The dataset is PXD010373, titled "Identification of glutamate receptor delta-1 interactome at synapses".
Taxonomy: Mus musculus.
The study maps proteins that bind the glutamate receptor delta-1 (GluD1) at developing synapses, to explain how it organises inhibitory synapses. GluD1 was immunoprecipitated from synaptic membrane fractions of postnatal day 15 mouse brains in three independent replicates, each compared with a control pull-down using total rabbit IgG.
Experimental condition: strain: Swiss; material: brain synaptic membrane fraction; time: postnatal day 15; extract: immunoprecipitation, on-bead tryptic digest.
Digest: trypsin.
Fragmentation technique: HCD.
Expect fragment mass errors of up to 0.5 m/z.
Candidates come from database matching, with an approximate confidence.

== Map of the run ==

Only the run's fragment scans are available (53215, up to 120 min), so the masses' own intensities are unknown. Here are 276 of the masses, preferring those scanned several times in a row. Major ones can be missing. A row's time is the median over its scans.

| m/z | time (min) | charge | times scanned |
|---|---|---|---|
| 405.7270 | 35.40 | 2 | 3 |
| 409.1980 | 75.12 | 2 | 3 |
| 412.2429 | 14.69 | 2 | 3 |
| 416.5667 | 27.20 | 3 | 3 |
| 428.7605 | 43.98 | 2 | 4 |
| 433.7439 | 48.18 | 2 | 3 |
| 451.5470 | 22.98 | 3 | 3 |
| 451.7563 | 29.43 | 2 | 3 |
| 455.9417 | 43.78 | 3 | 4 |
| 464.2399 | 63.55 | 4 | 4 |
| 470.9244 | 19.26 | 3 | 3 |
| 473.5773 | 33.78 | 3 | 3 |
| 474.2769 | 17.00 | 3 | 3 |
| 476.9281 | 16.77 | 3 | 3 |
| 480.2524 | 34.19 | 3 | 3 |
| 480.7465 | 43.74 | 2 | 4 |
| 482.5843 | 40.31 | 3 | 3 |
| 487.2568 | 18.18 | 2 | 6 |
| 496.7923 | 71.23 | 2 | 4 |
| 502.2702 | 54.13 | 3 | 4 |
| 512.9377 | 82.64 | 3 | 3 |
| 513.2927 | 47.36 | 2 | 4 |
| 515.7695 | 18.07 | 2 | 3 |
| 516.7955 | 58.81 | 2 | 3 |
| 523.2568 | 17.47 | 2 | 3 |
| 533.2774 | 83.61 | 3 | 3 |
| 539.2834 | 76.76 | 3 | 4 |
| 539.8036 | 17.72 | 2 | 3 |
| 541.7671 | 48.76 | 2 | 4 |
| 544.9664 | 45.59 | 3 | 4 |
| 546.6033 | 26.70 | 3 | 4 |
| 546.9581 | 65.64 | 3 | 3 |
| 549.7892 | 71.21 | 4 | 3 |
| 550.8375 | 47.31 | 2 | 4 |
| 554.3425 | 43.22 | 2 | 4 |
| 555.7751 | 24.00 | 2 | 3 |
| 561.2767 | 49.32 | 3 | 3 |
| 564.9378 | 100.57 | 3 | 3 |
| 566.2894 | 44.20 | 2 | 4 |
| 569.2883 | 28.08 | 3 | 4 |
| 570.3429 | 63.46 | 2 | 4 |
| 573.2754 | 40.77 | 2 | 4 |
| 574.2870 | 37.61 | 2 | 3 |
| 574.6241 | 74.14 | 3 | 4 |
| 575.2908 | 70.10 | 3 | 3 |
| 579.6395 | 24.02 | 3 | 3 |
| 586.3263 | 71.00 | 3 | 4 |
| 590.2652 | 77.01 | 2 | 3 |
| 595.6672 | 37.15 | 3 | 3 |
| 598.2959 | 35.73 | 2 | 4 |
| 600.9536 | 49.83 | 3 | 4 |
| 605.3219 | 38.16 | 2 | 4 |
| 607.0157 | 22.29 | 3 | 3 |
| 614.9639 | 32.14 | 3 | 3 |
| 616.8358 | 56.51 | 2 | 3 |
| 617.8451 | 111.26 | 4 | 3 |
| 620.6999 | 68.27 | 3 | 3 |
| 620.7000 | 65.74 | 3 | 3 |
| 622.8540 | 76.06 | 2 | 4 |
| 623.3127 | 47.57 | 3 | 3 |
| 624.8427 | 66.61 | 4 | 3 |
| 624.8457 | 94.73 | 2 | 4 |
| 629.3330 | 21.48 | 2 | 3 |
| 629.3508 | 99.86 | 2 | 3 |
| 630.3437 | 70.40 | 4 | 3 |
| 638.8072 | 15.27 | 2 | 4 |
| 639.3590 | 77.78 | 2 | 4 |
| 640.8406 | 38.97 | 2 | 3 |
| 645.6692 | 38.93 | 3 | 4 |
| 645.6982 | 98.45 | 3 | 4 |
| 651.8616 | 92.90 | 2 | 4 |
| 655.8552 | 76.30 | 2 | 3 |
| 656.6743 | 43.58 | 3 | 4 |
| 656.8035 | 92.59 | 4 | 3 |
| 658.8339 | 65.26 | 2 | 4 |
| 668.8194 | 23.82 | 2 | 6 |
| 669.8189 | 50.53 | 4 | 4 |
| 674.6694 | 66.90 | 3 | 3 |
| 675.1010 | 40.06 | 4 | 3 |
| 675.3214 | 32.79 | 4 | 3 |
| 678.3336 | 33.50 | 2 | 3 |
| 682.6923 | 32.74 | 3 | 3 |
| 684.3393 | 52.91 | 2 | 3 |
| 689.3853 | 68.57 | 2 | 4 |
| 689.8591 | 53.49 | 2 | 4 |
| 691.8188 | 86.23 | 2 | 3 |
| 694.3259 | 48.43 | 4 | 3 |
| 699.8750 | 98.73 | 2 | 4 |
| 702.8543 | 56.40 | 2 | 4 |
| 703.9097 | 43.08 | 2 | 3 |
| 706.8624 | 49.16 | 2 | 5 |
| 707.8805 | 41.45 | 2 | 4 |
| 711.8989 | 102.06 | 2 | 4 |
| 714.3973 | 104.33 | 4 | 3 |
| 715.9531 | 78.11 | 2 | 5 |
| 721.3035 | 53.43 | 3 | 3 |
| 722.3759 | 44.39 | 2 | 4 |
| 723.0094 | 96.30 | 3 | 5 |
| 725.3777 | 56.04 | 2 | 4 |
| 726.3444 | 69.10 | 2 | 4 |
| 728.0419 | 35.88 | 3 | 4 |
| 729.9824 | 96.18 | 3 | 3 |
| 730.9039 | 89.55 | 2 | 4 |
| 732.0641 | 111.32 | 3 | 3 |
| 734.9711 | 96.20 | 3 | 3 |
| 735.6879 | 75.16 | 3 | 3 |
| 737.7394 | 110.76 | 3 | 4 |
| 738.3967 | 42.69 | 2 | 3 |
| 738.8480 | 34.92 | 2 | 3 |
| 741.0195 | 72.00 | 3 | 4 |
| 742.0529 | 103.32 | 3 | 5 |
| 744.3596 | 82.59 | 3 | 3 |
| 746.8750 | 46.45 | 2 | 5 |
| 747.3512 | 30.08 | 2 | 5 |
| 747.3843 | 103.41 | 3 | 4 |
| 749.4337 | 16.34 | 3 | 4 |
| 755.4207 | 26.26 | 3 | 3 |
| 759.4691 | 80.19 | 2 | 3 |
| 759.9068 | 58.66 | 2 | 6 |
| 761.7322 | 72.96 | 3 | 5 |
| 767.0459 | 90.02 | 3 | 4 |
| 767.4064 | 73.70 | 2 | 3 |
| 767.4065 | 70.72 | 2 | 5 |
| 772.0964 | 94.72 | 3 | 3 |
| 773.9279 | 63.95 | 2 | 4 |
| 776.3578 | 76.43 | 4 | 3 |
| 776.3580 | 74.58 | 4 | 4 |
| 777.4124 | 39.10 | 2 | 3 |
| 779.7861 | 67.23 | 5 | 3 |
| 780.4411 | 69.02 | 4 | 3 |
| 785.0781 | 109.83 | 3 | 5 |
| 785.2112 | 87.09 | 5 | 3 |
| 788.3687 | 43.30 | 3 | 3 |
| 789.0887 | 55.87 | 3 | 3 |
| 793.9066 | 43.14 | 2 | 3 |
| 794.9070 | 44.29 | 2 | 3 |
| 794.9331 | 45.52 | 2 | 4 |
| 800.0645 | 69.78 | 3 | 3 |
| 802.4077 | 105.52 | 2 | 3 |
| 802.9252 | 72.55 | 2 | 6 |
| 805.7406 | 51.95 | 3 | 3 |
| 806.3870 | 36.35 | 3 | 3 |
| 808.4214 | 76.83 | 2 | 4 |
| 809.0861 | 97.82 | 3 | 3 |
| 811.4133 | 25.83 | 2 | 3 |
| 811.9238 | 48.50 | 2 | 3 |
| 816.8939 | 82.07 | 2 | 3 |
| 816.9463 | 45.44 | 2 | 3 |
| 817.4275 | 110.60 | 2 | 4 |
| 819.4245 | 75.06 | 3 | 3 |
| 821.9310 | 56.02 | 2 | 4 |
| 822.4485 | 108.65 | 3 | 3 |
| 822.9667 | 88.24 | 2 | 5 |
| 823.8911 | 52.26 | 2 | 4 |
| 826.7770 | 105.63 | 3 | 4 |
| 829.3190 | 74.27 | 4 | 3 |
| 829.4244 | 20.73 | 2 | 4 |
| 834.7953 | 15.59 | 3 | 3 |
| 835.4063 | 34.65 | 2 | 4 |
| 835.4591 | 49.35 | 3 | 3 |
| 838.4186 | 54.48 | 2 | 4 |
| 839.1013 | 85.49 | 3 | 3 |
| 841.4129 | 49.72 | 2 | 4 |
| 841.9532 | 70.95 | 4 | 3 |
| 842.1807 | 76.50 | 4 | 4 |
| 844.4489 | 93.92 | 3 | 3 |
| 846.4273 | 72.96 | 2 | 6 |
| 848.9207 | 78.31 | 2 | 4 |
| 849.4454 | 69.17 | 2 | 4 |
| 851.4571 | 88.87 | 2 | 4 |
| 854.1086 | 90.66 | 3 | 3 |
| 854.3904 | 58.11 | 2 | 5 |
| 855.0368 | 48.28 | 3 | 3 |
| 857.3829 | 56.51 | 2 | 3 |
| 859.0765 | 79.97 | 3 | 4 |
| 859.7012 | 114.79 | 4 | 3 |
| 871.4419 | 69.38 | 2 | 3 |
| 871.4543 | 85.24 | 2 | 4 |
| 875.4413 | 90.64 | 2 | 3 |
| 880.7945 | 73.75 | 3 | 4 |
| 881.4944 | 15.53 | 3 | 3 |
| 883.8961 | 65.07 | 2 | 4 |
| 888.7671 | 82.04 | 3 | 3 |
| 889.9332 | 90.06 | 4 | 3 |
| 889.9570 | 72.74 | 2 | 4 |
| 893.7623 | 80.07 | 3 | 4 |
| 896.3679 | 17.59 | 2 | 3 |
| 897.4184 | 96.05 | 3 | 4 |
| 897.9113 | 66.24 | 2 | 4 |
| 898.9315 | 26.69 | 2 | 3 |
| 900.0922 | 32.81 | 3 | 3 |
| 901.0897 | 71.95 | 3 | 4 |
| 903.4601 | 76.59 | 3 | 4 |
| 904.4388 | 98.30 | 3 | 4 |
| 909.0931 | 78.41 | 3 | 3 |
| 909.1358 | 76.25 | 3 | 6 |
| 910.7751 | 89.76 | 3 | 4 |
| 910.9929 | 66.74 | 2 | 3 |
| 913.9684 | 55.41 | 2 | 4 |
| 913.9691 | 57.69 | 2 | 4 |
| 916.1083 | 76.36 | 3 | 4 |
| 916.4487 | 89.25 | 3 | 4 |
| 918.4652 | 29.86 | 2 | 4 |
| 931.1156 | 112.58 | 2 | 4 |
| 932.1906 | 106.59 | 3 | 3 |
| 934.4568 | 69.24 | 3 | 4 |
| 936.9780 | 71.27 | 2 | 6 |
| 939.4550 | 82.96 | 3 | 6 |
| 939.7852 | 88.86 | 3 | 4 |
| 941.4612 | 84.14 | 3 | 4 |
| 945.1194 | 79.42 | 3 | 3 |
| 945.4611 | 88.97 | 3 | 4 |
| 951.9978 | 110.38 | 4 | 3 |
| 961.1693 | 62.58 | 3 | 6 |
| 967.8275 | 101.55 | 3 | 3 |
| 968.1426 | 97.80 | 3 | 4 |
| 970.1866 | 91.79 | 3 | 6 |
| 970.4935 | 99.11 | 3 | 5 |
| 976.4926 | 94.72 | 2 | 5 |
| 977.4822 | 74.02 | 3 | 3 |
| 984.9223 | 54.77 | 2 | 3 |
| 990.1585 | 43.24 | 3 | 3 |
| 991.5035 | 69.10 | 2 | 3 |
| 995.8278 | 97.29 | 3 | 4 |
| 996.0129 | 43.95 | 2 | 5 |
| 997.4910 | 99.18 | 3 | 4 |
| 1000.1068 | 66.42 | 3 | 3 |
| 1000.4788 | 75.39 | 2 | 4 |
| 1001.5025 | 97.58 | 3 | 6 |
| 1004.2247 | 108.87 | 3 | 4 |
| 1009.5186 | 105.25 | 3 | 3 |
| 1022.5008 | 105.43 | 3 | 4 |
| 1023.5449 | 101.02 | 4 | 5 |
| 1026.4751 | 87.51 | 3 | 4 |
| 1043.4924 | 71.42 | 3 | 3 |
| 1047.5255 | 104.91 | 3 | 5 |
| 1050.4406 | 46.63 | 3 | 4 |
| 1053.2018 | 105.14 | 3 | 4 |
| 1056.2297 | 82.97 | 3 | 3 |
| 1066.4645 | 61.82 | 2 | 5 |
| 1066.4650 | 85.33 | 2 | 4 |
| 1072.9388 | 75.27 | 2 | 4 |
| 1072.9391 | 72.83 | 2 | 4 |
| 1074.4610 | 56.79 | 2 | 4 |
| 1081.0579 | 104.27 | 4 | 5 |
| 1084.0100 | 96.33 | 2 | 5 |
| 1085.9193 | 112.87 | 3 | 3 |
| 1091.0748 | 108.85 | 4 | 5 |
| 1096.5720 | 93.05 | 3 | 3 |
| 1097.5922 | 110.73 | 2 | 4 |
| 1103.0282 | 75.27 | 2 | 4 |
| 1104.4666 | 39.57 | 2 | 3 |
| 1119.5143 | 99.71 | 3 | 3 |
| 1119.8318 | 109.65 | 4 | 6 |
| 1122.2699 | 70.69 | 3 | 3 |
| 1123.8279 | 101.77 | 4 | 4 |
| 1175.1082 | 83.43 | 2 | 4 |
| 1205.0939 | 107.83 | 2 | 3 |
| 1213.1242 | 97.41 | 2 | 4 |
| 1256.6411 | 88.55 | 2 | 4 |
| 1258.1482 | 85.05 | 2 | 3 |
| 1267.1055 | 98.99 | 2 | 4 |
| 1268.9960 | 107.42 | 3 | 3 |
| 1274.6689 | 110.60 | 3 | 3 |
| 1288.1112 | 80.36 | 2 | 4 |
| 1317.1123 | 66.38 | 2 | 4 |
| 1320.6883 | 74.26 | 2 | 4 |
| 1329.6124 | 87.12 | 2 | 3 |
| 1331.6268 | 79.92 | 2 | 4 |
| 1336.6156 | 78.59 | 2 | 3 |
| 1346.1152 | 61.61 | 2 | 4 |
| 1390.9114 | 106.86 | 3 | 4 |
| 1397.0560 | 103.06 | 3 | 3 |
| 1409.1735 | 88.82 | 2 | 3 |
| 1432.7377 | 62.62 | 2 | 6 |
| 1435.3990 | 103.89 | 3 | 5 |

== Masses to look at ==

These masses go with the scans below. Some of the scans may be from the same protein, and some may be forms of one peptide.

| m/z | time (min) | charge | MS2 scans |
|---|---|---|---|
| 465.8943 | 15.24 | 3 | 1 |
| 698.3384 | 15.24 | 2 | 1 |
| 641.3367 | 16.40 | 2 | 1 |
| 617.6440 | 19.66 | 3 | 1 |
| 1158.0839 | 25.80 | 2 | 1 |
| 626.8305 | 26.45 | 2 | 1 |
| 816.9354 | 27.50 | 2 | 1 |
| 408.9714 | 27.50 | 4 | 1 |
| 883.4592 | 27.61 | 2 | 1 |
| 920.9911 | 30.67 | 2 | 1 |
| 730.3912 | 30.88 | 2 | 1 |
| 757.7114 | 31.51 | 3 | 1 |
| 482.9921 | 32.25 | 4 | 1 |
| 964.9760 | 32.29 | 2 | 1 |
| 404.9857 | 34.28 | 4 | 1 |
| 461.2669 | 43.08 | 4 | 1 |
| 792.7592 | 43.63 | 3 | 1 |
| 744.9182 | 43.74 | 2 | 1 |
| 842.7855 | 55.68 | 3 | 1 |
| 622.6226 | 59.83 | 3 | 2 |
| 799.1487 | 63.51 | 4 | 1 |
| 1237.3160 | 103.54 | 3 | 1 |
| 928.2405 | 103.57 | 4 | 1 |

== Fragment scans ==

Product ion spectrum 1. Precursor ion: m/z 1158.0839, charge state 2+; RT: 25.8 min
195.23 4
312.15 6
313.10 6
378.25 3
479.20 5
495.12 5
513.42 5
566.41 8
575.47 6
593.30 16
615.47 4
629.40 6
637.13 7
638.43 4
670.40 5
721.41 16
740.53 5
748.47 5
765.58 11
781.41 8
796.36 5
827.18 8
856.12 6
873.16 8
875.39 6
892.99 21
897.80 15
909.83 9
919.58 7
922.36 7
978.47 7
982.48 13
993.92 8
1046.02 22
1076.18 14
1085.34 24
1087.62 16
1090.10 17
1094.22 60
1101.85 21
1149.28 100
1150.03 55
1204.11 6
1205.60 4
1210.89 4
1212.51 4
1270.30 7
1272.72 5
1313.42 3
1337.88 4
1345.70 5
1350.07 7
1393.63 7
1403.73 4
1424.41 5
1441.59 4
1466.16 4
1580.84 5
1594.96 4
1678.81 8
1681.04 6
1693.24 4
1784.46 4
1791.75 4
Proposed sequence: HSSPVGRPSVGSASSSVVASTSGSK
Match confidence: highly likely, 90%
Protein: CAP-Gly domain-containing linker protein 2 (Clip2, Q9Z0H8)
Marked peaks: 312.15 b(3) | 378.25 y(4) | 479.20 y(5) | 566.41 y(6) | 637.13 y(7) | 721.41 b(7) | 922.36 y(10) | 993.92 y(22)-H2O^2 or y(22)-NH3^2 | 1046.02 y(23)^2 | 1076.18 b(24)-H2O^2 | 1085.34 b(24)^2 | 1149.28 precursor-H2O^2 | 1150.03 precursor-NH3^2 | 1678.81 b(18)

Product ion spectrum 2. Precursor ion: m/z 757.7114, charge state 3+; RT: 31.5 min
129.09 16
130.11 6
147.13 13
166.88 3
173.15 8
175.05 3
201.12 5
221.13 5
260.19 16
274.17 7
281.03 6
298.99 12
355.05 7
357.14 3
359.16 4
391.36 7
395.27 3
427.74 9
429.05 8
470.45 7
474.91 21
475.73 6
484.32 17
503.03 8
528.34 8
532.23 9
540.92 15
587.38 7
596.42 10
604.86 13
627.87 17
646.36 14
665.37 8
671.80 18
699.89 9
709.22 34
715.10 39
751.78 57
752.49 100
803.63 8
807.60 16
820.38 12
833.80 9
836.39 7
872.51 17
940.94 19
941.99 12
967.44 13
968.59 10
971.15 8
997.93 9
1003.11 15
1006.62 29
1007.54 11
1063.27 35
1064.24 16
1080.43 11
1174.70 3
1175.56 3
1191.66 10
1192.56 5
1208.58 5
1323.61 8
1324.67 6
Proposed sequence: EHQRDSTLLQDKYEHMLK
Match confidence: almost certain, 99%
Protein: CAP-Gly domain-containing linker protein 2 (Clip2, Q9Z0H8)
Marked peaks: 129.09 y(1)-H2O | 147.13 y(1) | 260.19 y(2) | 391.36 y(3) | 395.27 b(3) | 427.74 b(7)^2 | 474.91 y(7)^2 | 484.32 b(8)^2 | 528.34 y(4) | 540.92 b(9)^2 | 587.38 y(9)-H2O^2 | 596.42 y(9)^2 | 604.86 b(10)^2 | 627.87 b(15)^3 | 709.22 y(11)^2 or b(17)^3 | 715.10 y(17)^3 | 751.78 precursor-H2O^3 | 803.63 y(13)^2 | 820.38 y(6) | 836.39 b(7)-H2O | 872.51 b(14)^2 | 940.94 b(15)^2 | 967.44 b(8) | 968.59 b(8) M+1 | 997.93 b(16)-NH3^2 or b(16)-H2O^2 | 1003.11 y(16)^2 | 1006.62 b(16)^2 | 1063.27 b(17)^2 | 1080.43 b(9) | 1191.66 y(9) | 1192.56 y(9) M+1 | 1208.58 b(10) | 1323.61 b(11) | 1324.67 b(11) M+1

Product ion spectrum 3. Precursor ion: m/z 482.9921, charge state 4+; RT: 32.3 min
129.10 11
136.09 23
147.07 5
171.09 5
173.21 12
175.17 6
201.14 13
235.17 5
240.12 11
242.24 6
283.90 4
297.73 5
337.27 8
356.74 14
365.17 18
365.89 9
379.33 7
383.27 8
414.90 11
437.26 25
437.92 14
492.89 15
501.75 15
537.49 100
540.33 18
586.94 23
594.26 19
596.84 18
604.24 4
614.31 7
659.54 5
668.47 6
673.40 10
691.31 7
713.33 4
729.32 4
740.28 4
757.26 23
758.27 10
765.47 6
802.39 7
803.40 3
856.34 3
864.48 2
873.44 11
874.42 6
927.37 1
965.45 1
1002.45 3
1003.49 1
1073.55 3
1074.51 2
Proposed sequence: AQHEQYVAEAEEKLQR
Match confidence: almost certain, 99%
Protein: CAP-Gly domain-containing linker protein 2 (Clip2, Q9Z0H8)
Marked peaks: 136.09 Imm-Y | 175.17 y(1) | 297.73 b(5)^2 | 379.33 b(6)^2 | 437.26 y(7)^2 | 492.89 y(8)-H2O^2 | 501.75 y(8)^2 | 537.49 y(9)^2 | 586.94 y(10)^2 | 594.26 b(5) | 668.47 y(11)^2 | 673.40 y(5) | 729.32 a(6) | 740.28 b(6)-NH3 | 757.26 b(6) or b(13)^2 | 802.39 y(6) | 803.40 y(6) M+1 | 856.34 b(7) | 873.44 y(7) | 874.42 y(7) M+1 | 927.37 b(8) | 1002.45 y(8) | 1003.49 y(8) M+1 | 1073.55 y(9) | 1074.51 y(9) M+1

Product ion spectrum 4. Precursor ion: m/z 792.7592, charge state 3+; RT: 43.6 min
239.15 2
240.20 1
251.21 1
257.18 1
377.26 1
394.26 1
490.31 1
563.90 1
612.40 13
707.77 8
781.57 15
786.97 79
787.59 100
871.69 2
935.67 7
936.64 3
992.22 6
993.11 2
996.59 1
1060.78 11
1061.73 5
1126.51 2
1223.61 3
Proposed sequence: QQHIEQLLAERDLERAEVAK
Match confidence: highly likely, 90%
Protein: CAP-Gly domain-containing linker protein 2 (Clip2, Q9Z0H8) (or a close relative)
Marked peaks: 257.18 b(2) | 394.26 b(3) | 707.77 y(18)^3 | 786.97 precursor-H2O^3 | 935.67 y(16)^2 | 992.22 y(17)^2 | 1060.78 y(18)^2

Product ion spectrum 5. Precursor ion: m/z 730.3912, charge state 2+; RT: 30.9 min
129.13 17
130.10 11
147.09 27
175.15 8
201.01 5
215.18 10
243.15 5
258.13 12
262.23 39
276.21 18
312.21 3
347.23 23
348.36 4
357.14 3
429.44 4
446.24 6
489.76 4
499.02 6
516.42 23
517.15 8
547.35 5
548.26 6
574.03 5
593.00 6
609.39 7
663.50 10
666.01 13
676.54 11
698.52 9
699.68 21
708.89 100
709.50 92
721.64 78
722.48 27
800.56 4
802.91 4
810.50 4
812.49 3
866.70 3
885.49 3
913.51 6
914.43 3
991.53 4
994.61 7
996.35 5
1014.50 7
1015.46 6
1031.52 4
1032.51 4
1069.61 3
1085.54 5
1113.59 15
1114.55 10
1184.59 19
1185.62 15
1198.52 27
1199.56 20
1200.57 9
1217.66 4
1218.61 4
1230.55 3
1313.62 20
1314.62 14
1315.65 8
Proposed sequence: ELADNRLTTVAEK
Match confidence: almost certain, 99%
Protein: CAP-Gly domain-containing linker protein 2 (Clip2, Q9Z0H8)
Marked peaks: 129.13 y(1)-H2O | 147.09 y(1) | 215.18 a(2) | 243.15 b(2) | 258.13 y(2)-H2O | 276.21 y(2) | 347.23 y(3) | 446.24 y(4) | 516.42 y(9)^2 | 547.35 y(5) | 574.03 y(10)^2 | 609.39 y(11)^2 | 666.01 y(12)^2 | 721.64 precursor-H2O^2 | 812.49 b(7) | 885.49 a(8) | 913.51 b(8) | 914.43 b(8) M+1 | 1014.50 b(9) | 1015.46 b(9) M+1 | 1031.52 y(9) | 1085.54 a(10) | 1113.59 b(10) | 1114.55 b(10) M+1 | 1184.59 b(11) | 1185.62 b(11) M+1 | 1217.66 y(11) | 1313.62 b(12) | 1314.62 b(12) M+1

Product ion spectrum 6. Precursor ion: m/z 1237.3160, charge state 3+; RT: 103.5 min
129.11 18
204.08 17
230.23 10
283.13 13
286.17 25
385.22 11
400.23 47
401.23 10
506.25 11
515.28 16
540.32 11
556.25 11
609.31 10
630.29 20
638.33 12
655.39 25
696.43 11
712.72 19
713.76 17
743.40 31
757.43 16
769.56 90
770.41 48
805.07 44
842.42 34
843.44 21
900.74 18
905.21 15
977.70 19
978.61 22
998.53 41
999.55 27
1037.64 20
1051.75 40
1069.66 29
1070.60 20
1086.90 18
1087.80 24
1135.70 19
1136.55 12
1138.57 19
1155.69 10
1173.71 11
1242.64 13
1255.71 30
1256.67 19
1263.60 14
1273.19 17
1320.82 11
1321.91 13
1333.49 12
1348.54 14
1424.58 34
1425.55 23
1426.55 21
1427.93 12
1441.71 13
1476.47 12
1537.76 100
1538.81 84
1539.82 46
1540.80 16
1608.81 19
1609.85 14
Proposed sequence: VWVNGVKPGVVQYLGETQFAPGQWAGVVLDDPVGK
Match confidence: almost certain, 99%
Protein: CAP-Gly domain-containing linker protein 2 (Clip2, Q9Z0H8)
Marked peaks: 129.11 y(1)-H2O | 204.08 y(2) | 286.17 b(2) | 385.22 b(3) | 400.23 y(4) | 401.23 y(4) M+1 | 515.28 y(5) | 556.25 b(5) | 630.29 y(6) | 638.33 b(6)-NH3 | 655.39 b(6) | 743.40 y(7) | 769.56 y(15)^2 | 805.07 y(16)^2 | 842.42 y(8) | 843.44 y(8) M+1 | 905.21 b(17)-H2O^2 | 998.53 y(10) | 999.55 y(10) M+1 | 1051.75 b(19)^2 | 1069.66 y(11) | 1070.60 y(11) M+1 | 1135.70 b(11) or b(21)^2 | 1255.71 y(12) | 1256.67 y(12) M+1 | 1263.60 b(12) | 1537.76 y(15) | 1538.81 y(15) M+1 | 1608.81 y(16) | 1609.85 y(16) M+1

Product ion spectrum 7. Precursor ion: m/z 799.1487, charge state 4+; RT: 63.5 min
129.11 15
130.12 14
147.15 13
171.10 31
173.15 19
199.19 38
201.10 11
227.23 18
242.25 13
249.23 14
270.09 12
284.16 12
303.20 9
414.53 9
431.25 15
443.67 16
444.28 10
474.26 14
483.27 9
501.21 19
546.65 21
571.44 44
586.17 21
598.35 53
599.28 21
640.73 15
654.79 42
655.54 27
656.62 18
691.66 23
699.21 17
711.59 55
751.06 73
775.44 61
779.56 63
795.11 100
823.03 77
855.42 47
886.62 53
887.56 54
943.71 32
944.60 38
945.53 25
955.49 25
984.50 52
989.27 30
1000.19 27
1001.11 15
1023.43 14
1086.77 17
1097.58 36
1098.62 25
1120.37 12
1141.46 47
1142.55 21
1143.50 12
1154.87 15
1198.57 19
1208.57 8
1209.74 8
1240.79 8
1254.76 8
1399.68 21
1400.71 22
Proposed sequence: RGEIEELQHCLLQSGPPPADHPEAAETLR
Match confidence: almost certain, 99%
Protein: CAP-Gly domain-containing linker protein 2 (Clip2, Q9Z0H8)
Marked peaks: 129.11 a(1) | 414.53 b(7)^2 | 443.67 y(8)^2 | 501.21 y(14)^3 or y(4)-NH3 | 546.65 b(14)^3 or b(9)^2 | 598.35 b(10)^2 | 654.79 b(11)^2 | 711.59 b(12)^2 | 751.06 y(14)^2 | 775.44 b(13)^2 | 779.56 y(15)^2 | 823.03 y(16)^2 | 886.62 y(8) | 943.71 y(18)^2 | 944.60 b(17)^2 | 955.49 b(8) | 1000.19 y(19)^2 | 1023.43 y(9) | 1120.37 y(21)^2 | 1154.87 b(21)^2 | 1209.74 y(11) | 1240.79 y(23)^2

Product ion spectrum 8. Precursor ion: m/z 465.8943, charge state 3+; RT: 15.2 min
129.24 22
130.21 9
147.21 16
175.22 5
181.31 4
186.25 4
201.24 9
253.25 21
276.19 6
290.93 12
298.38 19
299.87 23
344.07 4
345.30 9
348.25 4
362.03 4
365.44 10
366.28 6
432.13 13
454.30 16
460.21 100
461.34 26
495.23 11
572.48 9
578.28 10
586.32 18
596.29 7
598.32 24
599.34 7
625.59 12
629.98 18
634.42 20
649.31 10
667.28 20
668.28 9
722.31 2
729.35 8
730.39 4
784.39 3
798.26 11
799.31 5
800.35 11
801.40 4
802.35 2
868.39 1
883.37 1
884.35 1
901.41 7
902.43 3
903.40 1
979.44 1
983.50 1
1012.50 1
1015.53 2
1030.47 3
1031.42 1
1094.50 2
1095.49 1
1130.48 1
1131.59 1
Proposed sequence: HDLETAMHGKEK
Match confidence: almost certain, 99%
Protein: CAP-Gly domain-containing linker protein 2 (Clip2, Q9Z0H8)
Marked peaks: 129.24 y(1)-H2O | 147.21 y(1) | 253.25 b(2) | 276.19 y(2) | 299.87 y(5)^2 | 348.25 b(3)-H2O | 365.44 y(6)^2 | 460.21 precursor-H2O^3 | 495.23 b(4) | 572.48 y(10)^2 | 578.28 b(5)-H2O | 596.29 b(5) | 598.32 y(5) | 599.34 y(5) M+1 | 625.59 b(11)^2 | 629.98 y(11)^2 | 649.31 b(6)-H2O | 667.28 b(6) | 668.28 b(6) M+1 | 729.35 y(6) | 730.39 y(6) M+1 | 798.26 b(7) | 799.31 b(7) M+1 | 800.35 y(7) | 801.40 y(7) M+1 | 901.41 y(8) | 902.43 y(8) M+1 | 1030.47 y(9) | 1031.42 y(9) M+1

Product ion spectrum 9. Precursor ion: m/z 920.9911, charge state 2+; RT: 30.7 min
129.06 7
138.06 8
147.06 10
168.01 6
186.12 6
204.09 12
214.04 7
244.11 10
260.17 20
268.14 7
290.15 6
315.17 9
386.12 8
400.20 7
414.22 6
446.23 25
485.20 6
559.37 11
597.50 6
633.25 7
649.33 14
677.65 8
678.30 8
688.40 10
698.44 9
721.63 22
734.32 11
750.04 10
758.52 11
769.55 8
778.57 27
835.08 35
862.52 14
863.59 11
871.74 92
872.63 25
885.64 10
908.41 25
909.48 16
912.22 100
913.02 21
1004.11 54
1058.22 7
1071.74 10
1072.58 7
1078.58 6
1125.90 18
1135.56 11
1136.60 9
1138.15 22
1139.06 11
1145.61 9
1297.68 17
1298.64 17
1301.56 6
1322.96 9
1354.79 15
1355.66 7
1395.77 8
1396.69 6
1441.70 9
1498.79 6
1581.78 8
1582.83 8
Proposed sequence: ATLNSGPGAQQKEIGELK
Match confidence: almost certain, 99%
Protein: CAP-Gly domain-containing linker protein 2 (Clip2, Q9Z0H8)
Marked peaks: 129.06 y(1)-H2O | 147.06 y(1) | 260.17 y(2) | 268.14 b(3)-H2O | 400.20 b(4) | 446.23 y(4) | 559.37 y(5) | 649.33 y(12)^2 | 678.30 y(13)^2 | 688.40 y(6) | 698.44 b(8) or b(14)^2 | 721.63 y(14)^2 | 769.55 y(15)-H2O^2 or b(9) | 778.57 y(15)^2 | 835.08 y(16)^2 | 885.64 y(17)^2 | 912.22 precursor-H2O^2 | 1135.56 b(12)-H2O | 1136.60 b(12)-H2O M+1 | 1297.68 y(12) | 1298.64 y(12) M+1 | 1354.79 y(13) | 1355.66 y(13) M+1 | 1395.77 b(14) | 1396.69 b(14) M+1 | 1441.70 y(14) | 1581.78 b(16) | 1582.83 b(16) M+1

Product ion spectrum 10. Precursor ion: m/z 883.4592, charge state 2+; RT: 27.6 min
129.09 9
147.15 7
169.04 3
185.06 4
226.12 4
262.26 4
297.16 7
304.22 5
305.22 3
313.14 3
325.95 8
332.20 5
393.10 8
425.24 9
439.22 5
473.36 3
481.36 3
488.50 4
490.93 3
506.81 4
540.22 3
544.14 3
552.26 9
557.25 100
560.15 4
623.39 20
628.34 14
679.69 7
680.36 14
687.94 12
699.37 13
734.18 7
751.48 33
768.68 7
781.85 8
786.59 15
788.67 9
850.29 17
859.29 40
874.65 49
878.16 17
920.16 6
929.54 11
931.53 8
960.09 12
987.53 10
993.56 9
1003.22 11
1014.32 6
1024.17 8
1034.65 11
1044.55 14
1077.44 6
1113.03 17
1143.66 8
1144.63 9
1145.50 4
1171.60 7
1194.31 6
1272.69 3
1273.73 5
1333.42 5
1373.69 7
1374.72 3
Proposed sequence: TYQTEVDKLRAANEK
Match confidence: almost certain, 99%
Protein: CAP-Gly domain-containing linker protein 2 (Clip2, Q9Z0H8)
Marked peaks: 129.09 y(1)-H2O | 147.15 y(1) | 393.10 b(3) | 623.39 b(5) | 751.48 y(13)^2 | 874.65 precursor-H2O^2 | 929.54 y(8) | 1044.55 y(9) | 1143.66 y(10) | 1272.69 y(11) | 1373.69 y(12) | 1374.72 y(12) M+1

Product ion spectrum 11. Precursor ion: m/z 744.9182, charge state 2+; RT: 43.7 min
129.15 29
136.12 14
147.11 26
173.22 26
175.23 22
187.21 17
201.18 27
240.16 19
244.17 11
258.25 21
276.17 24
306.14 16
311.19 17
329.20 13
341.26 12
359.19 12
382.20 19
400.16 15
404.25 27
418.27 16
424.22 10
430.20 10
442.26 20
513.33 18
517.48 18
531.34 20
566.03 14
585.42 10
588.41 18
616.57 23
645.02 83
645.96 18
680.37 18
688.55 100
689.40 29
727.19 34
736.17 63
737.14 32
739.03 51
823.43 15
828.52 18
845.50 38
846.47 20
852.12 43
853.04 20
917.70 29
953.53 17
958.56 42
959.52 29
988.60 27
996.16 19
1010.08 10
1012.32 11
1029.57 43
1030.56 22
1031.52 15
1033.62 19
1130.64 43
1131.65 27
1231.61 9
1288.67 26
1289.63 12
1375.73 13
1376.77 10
Proposed sequence: ISGTTALQEALKEK
Match confidence: almost certain, 99%
Protein: CAP-Gly domain-containing linker protein 2 (Clip2, Q9Z0H8) (or a close relative)
Marked peaks: 129.15 y(1)-H2O | 147.11 y(1) | 173.22 a(2) | 201.18 b(2) | 240.16 b(3)-H2O | 258.25 b(3) | 276.17 y(2) | 341.26 b(4)-H2O | 359.19 b(4) | 404.25 y(3) | 442.26 b(5)-H2O | 513.33 b(6)-H2O | 517.48 y(4) | 531.34 b(6) | 566.03 y(10)^2 | 588.41 y(5) | 616.57 y(11)^2 | 645.02 y(12)^2 | 688.55 y(13)^2 | 736.17 precursor-H2O^2 | 845.50 y(7) | 846.47 y(7) M+1 | 958.56 y(8) | 959.52 y(8) M+1 | 1029.57 y(9) | 1030.56 y(9) M+1 | 1130.64 y(10) | 1131.65 y(10) M+1 | 1231.61 y(11) | 1288.67 y(12) | 1289.63 y(12) M+1 | 1375.73 y(13) | 1376.77 y(13) M+1

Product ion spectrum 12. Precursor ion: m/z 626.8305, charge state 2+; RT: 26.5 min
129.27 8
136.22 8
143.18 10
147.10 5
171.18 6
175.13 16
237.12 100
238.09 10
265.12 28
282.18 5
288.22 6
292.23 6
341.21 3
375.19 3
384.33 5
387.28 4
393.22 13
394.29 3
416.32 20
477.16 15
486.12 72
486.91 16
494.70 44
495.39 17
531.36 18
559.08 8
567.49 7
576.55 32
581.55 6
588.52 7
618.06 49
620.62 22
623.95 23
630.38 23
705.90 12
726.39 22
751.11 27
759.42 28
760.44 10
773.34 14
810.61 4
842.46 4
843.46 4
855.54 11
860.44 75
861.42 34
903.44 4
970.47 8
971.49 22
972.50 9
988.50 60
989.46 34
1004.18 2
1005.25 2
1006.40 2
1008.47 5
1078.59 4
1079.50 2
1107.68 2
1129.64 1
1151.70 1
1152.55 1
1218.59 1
Against scan 10, this peptide measures about 513.26 Da lighter. Recurring here: that scan's b(3). Moved by the same mass: that scan's y(8) to 416.32 (y(3) here), y(9) to 531.36 (y(4) here), y(10) to 630.38 (y(5) here), y(11) to 759.42 (y(6) here), y(12) to 860.44 (y(7) here).
Proposed sequence: TYQTEVDKLR
Match confidence: almost certain, 99%
Protein: CAP-Gly domain-containing linker protein 2 (Clip2, Q9Z0H8)
Marked peaks: 136.22 Imm-Y | 175.13 y(1) | 237.12 a(2) | 265.12 b(2) | 288.22 y(2) | 375.19 b(3)-H2O | 393.22 b(3) | 394.29 b(3) M+1 | 416.32 y(3) | 477.16 b(4)-NH3 | 494.70 y(8)^2 | 531.36 y(4) | 567.49 y(9)-H2O^2 | 576.55 y(9)^2 | 618.06 precursor-H2O^2 | 630.38 y(5) | 759.42 y(6) | 760.44 y(6) M+1 | 842.46 y(7)-H2O | 843.46 y(7)-NH3 | 860.44 y(7) | 861.42 y(7) M+1 | 970.47 y(8)-H2O | 971.49 y(8)-NH3 | 972.50 y(8)-NH3 M+1 | 988.50 y(8) | 989.46 y(8) M+1 | 1078.59 b(9) | 1079.50 b(9) M+1 | 1151.70 y(9) | 1152.55 y(9) M+1

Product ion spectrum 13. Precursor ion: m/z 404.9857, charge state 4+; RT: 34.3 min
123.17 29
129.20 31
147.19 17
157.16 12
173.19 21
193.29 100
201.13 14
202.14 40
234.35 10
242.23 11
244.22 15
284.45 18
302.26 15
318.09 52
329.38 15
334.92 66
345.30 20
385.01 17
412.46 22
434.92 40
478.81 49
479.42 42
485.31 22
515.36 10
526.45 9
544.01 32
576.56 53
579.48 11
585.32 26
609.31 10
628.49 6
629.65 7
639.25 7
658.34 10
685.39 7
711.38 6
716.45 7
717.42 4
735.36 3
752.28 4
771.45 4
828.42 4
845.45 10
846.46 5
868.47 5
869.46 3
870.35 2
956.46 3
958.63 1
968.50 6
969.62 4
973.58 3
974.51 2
Relative to scan 11, the neutral mass is about 128.09 Da heavier. Shared peaks include that scan's y(1), y(7) and y(8). Moved by the same mass: that scan's b(2) to 329.38 (b(3) here).
Proposed sequence: KISGTTALQEALKEK
Match confidence: almost certain, 99%
Protein: CAP-Gly domain-containing linker protein 2 (Clip2, Q9Z0H8) (or a close relative)
Marked peaks: 129.20 y(1)-H2O | 147.19 y(1) | 242.23 b(2) | 244.22 b(5)^2 | 329.38 b(3) | 515.36 y(9)^2 or b(10)^2 | 828.42 y(7)-NH3 | 845.45 y(7) | 846.46 y(7) M+1 | 958.63 y(8)

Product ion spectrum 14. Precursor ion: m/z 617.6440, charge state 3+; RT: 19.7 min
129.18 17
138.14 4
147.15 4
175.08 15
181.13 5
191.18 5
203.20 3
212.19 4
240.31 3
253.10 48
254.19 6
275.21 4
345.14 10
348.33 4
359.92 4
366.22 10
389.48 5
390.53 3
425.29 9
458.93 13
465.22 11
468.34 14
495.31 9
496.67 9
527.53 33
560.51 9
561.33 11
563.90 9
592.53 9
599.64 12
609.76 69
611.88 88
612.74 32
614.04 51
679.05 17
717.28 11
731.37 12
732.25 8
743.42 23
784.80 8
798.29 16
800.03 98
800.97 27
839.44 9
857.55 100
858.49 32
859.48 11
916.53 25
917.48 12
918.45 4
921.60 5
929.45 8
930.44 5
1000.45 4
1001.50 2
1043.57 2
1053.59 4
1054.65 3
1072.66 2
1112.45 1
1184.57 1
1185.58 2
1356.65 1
Compared with scan 8, the neutral mass is about 455.25 Da heavier. Shared peaks include that scan's b(2), b(4) and b(7). Moved by the same mass, divided by the ion's charge: scan 8's y(2) to 731.37 (y(6) here), y(5) to 1053.59 (y(9) here), y(5)^2 to 527.53 (y(9)^2 here), y(6) to 1184.57 (y(10) here), y(8) to 1356.65 (y(12) here).
Proposed sequence: HDLETAMHGKEKEGLR
Match confidence: almost certain, 99%
Protein: CAP-Gly domain-containing linker protein 2 (Clip2, Q9Z0H8)
Marked peaks: 175.08 y(1) | 253.10 b(2) | 345.14 y(3) | 366.22 b(3) or y(6)^2 | 458.93 y(8)^2 | 468.34 b(8)^2 | 495.31 b(4) | 496.67 b(9)^2 | 527.53 y(9)^2 | 560.51 b(10)^2 | 611.88 precursor-H2O^3 | 679.05 y(12)^2 | 731.37 y(6) | 743.42 y(13)^2 | 798.29 b(7) | 800.03 y(14)^2 | 857.55 y(15)^2 | 859.48 y(7) | 916.53 y(8) | 917.48 y(8) M+1 | 1053.59 y(9) | 1054.65 y(9) M+1 | 1184.57 y(10) | 1356.65 y(12)

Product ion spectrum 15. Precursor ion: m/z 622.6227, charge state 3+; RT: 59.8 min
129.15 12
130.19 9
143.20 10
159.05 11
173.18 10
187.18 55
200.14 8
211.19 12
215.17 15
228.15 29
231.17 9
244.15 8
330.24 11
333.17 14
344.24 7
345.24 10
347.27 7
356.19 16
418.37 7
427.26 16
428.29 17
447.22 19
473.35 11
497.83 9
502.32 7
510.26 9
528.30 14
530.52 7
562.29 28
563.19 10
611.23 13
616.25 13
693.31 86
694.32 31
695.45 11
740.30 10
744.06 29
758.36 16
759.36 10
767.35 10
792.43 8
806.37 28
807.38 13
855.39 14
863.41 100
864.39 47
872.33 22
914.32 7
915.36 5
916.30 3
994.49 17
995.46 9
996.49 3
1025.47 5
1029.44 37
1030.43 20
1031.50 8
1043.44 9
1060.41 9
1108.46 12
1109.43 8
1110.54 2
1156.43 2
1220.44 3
Proposed sequence: VQQATTENMGLMDNWK
Match confidence: almost certain, 99%
Protein: CAP-Gly domain-containing linker protein 2 (Clip2, Q9Z0H8)
Marked peaks: 129.15 y(1)-H2O | 159.05 Imm-W | 200.14 a(2) | 211.19 b(2)-NH3 | 228.15 b(2) | 333.17 y(2) | 347.27 y(5)^2 | 356.19 b(3) | 427.26 b(4) | 447.22 y(3) | 497.83 y(8)^2 | 502.32 b(9)^2 | 510.26 b(5)-H2O | 528.30 b(5) | 562.29 y(4) | 563.19 y(4) M+1 | 611.23 b(6)-H2O or y(10)-NH3^2 | 693.31 y(5) | 694.32 y(5) M+1 | 740.30 b(7)-H2O | 758.36 b(7) | 759.36 b(7) M+1 | 767.35 b(14)^2 | 806.37 y(6) | 807.38 y(6) M+1 | 855.39 b(8)-NH3 | 863.41 y(7) | 864.39 y(7) M+1 | 872.33 b(8) | 994.49 y(8) | 995.46 y(8) M+1 | 1043.44 b(10)-NH3 | 1060.41 b(10) | 1108.46 y(9) | 1109.43 y(9) M+1 | 1156.43 b(11)-NH3 | 1220.44 y(10)-NH3

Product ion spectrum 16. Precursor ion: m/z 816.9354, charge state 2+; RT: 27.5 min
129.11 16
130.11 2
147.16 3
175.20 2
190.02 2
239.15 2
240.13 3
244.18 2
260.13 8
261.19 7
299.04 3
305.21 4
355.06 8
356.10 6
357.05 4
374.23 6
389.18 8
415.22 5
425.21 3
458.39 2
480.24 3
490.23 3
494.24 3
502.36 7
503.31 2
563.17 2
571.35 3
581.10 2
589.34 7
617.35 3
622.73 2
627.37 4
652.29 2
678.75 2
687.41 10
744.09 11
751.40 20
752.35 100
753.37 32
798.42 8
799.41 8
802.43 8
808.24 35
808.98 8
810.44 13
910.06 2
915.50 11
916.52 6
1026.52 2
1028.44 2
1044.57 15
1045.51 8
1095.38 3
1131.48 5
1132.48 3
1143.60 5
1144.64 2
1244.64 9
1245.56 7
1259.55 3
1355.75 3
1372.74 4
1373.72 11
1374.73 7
Proposed sequence: MKETVEGLQDKLNK
Match confidence: almost certain, 99%
Protein: CAP-Gly domain-containing linker protein 2 (Clip2, Q9Z0H8)
Marked peaks: 129.11 y(1)-H2O | 147.16 y(1) | 244.18 y(2)-NH3 | 260.13 b(2) | 261.19 y(2) | 374.23 y(3) | 389.18 b(3) | 458.39 y(8)^2 | 490.23 b(4) | 502.36 y(4) | 503.31 y(4) M+1 | 571.35 b(5)-H2O | 589.34 b(5) | 617.35 y(5) | 687.41 y(12)^2 | 744.09 b(13)^2 | 751.40 y(13)^2 | 808.24 precursor-H2O^2 | 915.50 y(8) | 916.52 y(8) M+1 | 1026.52 y(9)-H2O | 1044.57 y(9) | 1045.51 y(9) M+1 | 1131.48 b(10) | 1132.48 b(10) M+1 | 1143.60 y(10) | 1144.64 y(10) M+1 | 1244.64 y(11) | 1245.56 y(11) M+1 | 1259.55 b(11) | 1372.74 b(12) | 1373.72 y(12) | 1374.73 y(12) M+1

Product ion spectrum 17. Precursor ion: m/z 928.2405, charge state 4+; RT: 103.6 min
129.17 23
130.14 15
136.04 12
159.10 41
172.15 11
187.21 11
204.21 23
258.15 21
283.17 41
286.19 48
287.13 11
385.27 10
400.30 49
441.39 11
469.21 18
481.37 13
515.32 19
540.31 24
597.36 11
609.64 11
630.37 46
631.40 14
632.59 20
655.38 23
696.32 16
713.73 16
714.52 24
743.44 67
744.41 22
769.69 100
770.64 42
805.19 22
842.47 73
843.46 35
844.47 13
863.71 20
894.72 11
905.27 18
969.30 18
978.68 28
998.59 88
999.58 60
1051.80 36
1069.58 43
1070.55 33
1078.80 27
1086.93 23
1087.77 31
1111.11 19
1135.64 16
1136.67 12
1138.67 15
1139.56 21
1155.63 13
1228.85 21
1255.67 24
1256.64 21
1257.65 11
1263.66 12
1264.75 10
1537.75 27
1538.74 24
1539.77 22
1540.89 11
Same neutral mass as scan 6, in a different charge state and at about the same time. The peaks in common include scan 6's y(7), y(8), y(10), y(11), y(12), y(15), y(15)^2 and y(16)^2.
Proposed sequence: VWVNGVKPGVVQYLGETQFAPGQWAGVVLDDPVGK
Match confidence: almost certain, 99%
Protein: CAP-Gly domain-containing linker protein 2 (Clip2, Q9Z0H8)
Marked peaks: 129.17 y(1)-H2O | 136.04 Imm-Y | 159.10 Imm-W | 187.21 y(2)-NH3 | 204.21 y(2) | 258.15 a(2) or y(5)^2 | 286.19 b(2) | 385.27 b(3) | 400.30 y(4) | 469.21 b(9)^2 | 481.37 b(4)-H2O | 515.32 y(5) | 630.37 y(6) | 631.40 y(6) M+1 | 632.59 b(12)^2 | 655.38 b(6) | 743.44 y(7) | 744.41 y(7) M+1 | 769.69 y(15)^2 | 805.19 y(16)^2 | 842.47 y(8) | 843.46 y(8) M+1 | 863.71 b(16)^2 | 998.59 y(10) | 999.58 y(10) M+1 | 1051.80 b(19)^2 | 1069.58 y(11) | 1070.55 y(11) M+1 | 1086.93 b(20)^2 | 1135.64 b(11) or b(21)^2 | 1255.67 y(12) | 1256.64 y(12) M+1 | 1263.66 b(12) | 1264.75 b(12) M+1 | 1537.75 y(15) | 1538.74 y(15) M+1

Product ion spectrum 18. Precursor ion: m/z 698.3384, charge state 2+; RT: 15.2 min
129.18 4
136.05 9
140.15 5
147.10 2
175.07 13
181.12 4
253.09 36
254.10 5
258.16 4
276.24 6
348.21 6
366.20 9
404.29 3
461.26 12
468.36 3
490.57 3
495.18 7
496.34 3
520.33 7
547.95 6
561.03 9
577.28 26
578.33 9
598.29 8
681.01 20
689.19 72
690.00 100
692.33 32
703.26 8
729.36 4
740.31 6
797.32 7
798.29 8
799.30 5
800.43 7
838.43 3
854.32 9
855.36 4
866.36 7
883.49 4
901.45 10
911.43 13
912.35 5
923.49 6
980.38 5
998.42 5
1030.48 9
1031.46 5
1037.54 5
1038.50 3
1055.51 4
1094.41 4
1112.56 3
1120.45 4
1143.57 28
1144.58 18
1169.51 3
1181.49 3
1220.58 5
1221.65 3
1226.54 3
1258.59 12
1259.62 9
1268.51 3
The same neutral mass as scan 8, at another charge and at about the same time. Shared peaks include scan 8's b(7), y(1), y(2), y(5), y(6), y(7), y(8) and y(9).
Proposed sequence: HDLETAMHGKEK
Match confidence: almost certain, 99%
Protein: CAP-Gly domain-containing linker protein 2 (Clip2, Q9Z0H8)
Marked peaks: 129.18 y(1)-H2O | 147.10 y(1) | 253.09 b(2) | 258.16 y(2)-H2O | 276.24 y(2) | 348.21 b(3)-H2O | 366.20 b(3) | 404.29 y(3) | 461.26 y(4) | 495.18 b(4) | 561.03 b(10)^2 | 598.29 y(5) | 689.19 precursor-H2O^2 | 729.36 y(6) | 798.29 b(7) | 799.30 b(7) M+1 | 800.43 y(7) | 883.49 y(8)-H2O | 901.45 y(8) | 1030.48 y(9) | 1031.46 y(9) M+1 | 1120.45 b(10) | 1143.57 y(10) | 1144.58 y(10) M+1 | 1258.59 y(11) | 1259.62 y(11) M+1

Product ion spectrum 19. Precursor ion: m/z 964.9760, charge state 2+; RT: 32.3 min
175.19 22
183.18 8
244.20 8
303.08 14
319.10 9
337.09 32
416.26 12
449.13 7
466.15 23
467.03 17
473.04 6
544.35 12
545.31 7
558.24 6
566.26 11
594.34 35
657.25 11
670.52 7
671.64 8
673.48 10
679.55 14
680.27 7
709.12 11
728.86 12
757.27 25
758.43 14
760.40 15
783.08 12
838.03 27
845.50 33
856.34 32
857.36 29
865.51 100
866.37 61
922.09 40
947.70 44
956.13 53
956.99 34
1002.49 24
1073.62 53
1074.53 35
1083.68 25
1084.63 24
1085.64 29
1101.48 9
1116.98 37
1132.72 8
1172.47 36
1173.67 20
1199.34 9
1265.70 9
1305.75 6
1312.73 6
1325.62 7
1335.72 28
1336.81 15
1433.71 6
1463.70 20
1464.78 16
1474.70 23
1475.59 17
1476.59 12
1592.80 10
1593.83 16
The same neutral mass as scan 3, at another charge and at about the same time. Shared peaks include scan 3's b(5), b(7), y(1), y(5), y(8) and y(9).
Proposed sequence: AQHEQYVAEAEEKLQR
Match confidence: almost certain, 99%
Protein: CAP-Gly domain-containing linker protein 2 (Clip2, Q9Z0H8)
Marked peaks: 175.19 y(1) | 183.18 b(2)-NH3 | 303.08 y(2) | 319.10 b(3)-H2O | 337.09 b(3) | 416.26 y(3) | 449.13 b(4)-NH3 | 466.15 b(4) | 544.35 y(4) | 566.26 a(5) | 594.34 b(5) | 673.48 y(5) | 757.27 b(6) | 758.43 b(6) M+1 | 856.34 b(7) | 865.51 y(14)^2 | 956.13 precursor-H2O^2 | 1002.49 y(8) | 1073.62 y(9) | 1074.53 y(9) M+1 | 1172.47 y(10) | 1335.72 y(11) | 1336.81 y(11) M+1 | 1463.70 y(12) | 1464.78 y(12) M+1 | 1592.80 y(13)

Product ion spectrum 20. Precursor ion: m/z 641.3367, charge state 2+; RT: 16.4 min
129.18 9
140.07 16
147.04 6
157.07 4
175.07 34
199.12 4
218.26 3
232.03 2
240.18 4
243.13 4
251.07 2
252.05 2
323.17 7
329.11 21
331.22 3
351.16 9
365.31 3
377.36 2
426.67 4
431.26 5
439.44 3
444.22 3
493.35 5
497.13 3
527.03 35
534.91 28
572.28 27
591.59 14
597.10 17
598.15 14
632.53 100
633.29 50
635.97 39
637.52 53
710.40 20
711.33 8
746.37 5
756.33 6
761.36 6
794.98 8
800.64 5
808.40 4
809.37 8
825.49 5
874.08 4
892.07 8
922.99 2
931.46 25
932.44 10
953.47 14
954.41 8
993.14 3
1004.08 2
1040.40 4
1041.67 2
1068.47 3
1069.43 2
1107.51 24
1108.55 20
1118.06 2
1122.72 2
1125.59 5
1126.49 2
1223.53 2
Proposed sequence: RGDKDLHLGDR
Match confidence: almost certain, 99%
Protein: CAP-Gly domain-containing linker protein 2 (Clip2, Q9Z0H8)
Marked peaks: 129.18 a(1) | 157.07 y(1)-H2O | 175.07 y(1) | 329.11 b(3) | 534.91 y(9)^2 | 572.28 b(5) | 597.10 y(5) | 632.53 precursor-H2O^2 | 710.40 y(6) | 711.33 y(6) M+1 | 808.40 y(7)-NH3 | 825.49 y(7) | 953.47 y(8) | 954.41 y(8) M+1 | 1068.47 y(9) | 1069.43 y(9) M+1 | 1107.51 b(10) | 1125.59 y(10) | 1126.49 y(10) M+1

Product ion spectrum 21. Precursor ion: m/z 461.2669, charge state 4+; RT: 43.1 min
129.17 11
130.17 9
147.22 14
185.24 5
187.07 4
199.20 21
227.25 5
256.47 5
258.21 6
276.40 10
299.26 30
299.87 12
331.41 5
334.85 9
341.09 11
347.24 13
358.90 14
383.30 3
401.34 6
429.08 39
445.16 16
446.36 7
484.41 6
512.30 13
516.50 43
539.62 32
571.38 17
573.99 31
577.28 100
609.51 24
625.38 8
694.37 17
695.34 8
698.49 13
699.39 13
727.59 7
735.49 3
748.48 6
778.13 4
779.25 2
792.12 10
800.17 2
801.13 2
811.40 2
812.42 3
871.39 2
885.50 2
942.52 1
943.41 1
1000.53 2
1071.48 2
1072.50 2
Relative to scan 5, the neutral mass is about 382.27 Da heavier. Shared peaks include scan 5's y(1), y(2), y(3), y(9)^2, y(10)^2 and y(11)^2. Shifted by that mass: that scan's b(2) to 625.38 (b(5) here).
Proposed sequence: LLRELADNRLTTVAEK
Match confidence: almost certain, 99%
Protein: CAP-Gly domain-containing linker protein 2 (Clip2, Q9Z0H8)
Marked peaks: 129.17 y(1)-H2O | 147.22 y(1) | 199.20 a(2) | 227.25 b(2) | 258.21 y(2)-H2O | 276.40 y(2) | 347.24 y(3) | 383.30 b(3) | 484.41 a(4) | 512.30 b(4) | 516.50 y(9)^2 | 539.62 y(14)^3 | 573.99 y(10)^2 | 577.28 y(15)^3 | 609.51 y(11)^2 | 625.38 b(5) | 748.48 b(13)^2 | 811.40 b(7)

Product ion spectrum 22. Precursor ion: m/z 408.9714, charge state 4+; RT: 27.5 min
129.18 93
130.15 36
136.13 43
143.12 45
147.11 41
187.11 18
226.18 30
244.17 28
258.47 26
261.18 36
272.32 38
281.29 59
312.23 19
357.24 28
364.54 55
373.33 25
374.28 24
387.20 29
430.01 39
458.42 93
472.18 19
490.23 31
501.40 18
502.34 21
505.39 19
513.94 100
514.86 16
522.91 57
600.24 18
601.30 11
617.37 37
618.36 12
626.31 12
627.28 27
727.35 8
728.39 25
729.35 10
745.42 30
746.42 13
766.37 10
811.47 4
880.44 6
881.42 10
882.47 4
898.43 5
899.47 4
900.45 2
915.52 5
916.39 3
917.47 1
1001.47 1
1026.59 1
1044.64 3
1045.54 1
Same neutral mass as scan 16, in a different charge state and at about the same time. Shared peaks include scan 16's y(1), y(2), y(3), y(4), y(5), y(8), y(8)^2 and y(9).
Proposed sequence: MKETVEGLQDKLNK
Match confidence: almost certain, 99%
Protein: CAP-Gly domain-containing linker protein 2 (Clip2, Q9Z0H8)
Marked peaks: 129.18 y(1)-H2O | 147.11 y(1) | 244.17 y(2)-NH3 | 261.18 y(2) | 357.24 y(3)-NH3 | 373.33 y(6)^2 | 374.28 y(3) | 430.01 y(7)^2 | 458.42 y(8)^2 | 472.18 b(4)-H2O | 490.23 b(4) | 501.40 y(13)^3 | 502.34 y(4) | 522.91 y(9)^2 | 617.37 y(5) | 618.36 y(5) M+1 | 727.35 y(6)-H2O | 728.39 y(6)-NH3 | 729.35 y(6)-NH3 M+1 | 745.42 y(6) | 746.42 y(6) M+1 | 898.43 y(8)-NH3 | 915.52 y(8) | 916.39 y(8) M+1 | 1044.64 y(9) | 1045.54 y(9) M+1

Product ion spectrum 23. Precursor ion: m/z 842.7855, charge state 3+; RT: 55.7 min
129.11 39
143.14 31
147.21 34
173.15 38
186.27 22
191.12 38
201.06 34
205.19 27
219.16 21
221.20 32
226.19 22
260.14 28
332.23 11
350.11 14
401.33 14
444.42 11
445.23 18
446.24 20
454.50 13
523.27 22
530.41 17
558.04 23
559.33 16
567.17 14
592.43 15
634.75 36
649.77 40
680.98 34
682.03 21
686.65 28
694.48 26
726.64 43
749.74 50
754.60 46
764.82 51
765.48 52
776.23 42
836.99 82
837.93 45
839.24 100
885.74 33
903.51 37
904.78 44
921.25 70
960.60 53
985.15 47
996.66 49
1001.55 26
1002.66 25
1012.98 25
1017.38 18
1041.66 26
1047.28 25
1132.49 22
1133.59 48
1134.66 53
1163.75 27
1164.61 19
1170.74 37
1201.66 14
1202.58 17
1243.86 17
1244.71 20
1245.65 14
Relative to scan 9, this peptide measures about 685.37 Da heavier. Recurring here: scan 9's y(1), y(2), y(4), y(5), y(12)^2 and y(17)^2.
Proposed sequence: SLEDLKATLNSGPGAQQKEIGELK
Match confidence: highly likely, 90%
Protein: CAP-Gly domain-containing linker protein 2 (Clip2, Q9Z0H8)
Marked peaks: 129.11 y(1)-H2O | 147.21 y(1) | 173.15 a(2) | 201.06 b(2) | 260.14 y(2) | 445.23 b(4) | 446.24 y(4) | 559.33 y(5) | 649.77 y(12)^2 | 694.48 b(20)^3 | 776.23 y(22)^3 | 836.99 precursor-H2O^3 | 885.74 y(17)^2 | 921.25 y(18)^2 | 985.15 y(19)^2 | 1163.75 y(22)^2

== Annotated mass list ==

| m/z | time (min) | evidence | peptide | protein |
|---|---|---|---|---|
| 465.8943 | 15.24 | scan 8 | HDLETAMHGKEK | Clip2 |
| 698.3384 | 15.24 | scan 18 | HDLETAMHGKEK | Clip2 |
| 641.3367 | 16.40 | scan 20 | RGDKDLHLGDR | Clip2 |
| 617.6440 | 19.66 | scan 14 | HDLETAMHGKEKEGLR | Clip2 |
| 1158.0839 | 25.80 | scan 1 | HSSPVGRPSVGSASSSVVASTSGSK | Clip2 |
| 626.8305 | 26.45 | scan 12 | TYQTEVDKLR | Clip2 |
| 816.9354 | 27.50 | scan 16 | MKETVEGLQDKLNK | Clip2 |
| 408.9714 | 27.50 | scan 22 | MKETVEGLQDKLNK | Clip2 |
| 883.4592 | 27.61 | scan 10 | TYQTEVDKLRAANEK | Clip2 |
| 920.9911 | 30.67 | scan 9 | ATLNSGPGAQQKEIGELK | Clip2 |
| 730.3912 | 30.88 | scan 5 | ELADNRLTTVAEK | Clip2 |
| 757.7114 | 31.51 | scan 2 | EHQRDSTLLQDKYEHMLK | Clip2 |
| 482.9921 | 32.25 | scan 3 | AQHEQYVAEAEEKLQR | Clip2 |
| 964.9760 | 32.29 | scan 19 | AQHEQYVAEAEEKLQR | Clip2 |
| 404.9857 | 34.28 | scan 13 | KISGTTALQEALKEK | Clip2 (or a close relative) |
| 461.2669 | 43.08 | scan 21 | LLRELADNRLTTVAEK | Clip2 |
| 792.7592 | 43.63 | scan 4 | QQHIEQLLAERDLERAEVAK | Clip2 (or a close relative) |
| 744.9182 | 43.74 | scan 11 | ISGTTALQEALKEK | Clip2 (or a close relative) |
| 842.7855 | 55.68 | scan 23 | SLEDLKATLNSGPGAQQKEIGELK | Clip2 |
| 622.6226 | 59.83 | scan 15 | VQQATTENMGLMDNWK | Clip2 |
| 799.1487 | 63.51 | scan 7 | RGEIEELQHCLLQSGPPPADHPEAAETLR | Clip2 |
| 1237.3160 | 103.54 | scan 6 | VWVNGVKPGVVQYLGETQFAPGQWAGVVLDDPVGK | Clip2 |
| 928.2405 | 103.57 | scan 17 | VWVNGVKPGVVQYLGETQFAPGQWAGVVLDDPVGK | Clip2 |

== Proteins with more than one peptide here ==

- Scans 1, 2, 3, 4, 5, 6, 7, 8, 9, 10, 11, 12, 13, 14, 15, 16, 17, 18, 19, 20, 21, 22 and 23: 19 peptides of CAP-Gly domain-containing linker protein 2 (Clip2, Q9Z0H8). These scans cover residues 16-40, 86-120, 215-225, 351-385, 402-417, 488-503, 517-545, 556-588, 600-615, 628-651, 672-687 and 822-835 of its 1047 residues. 3 of the peptides could also come from a close relative.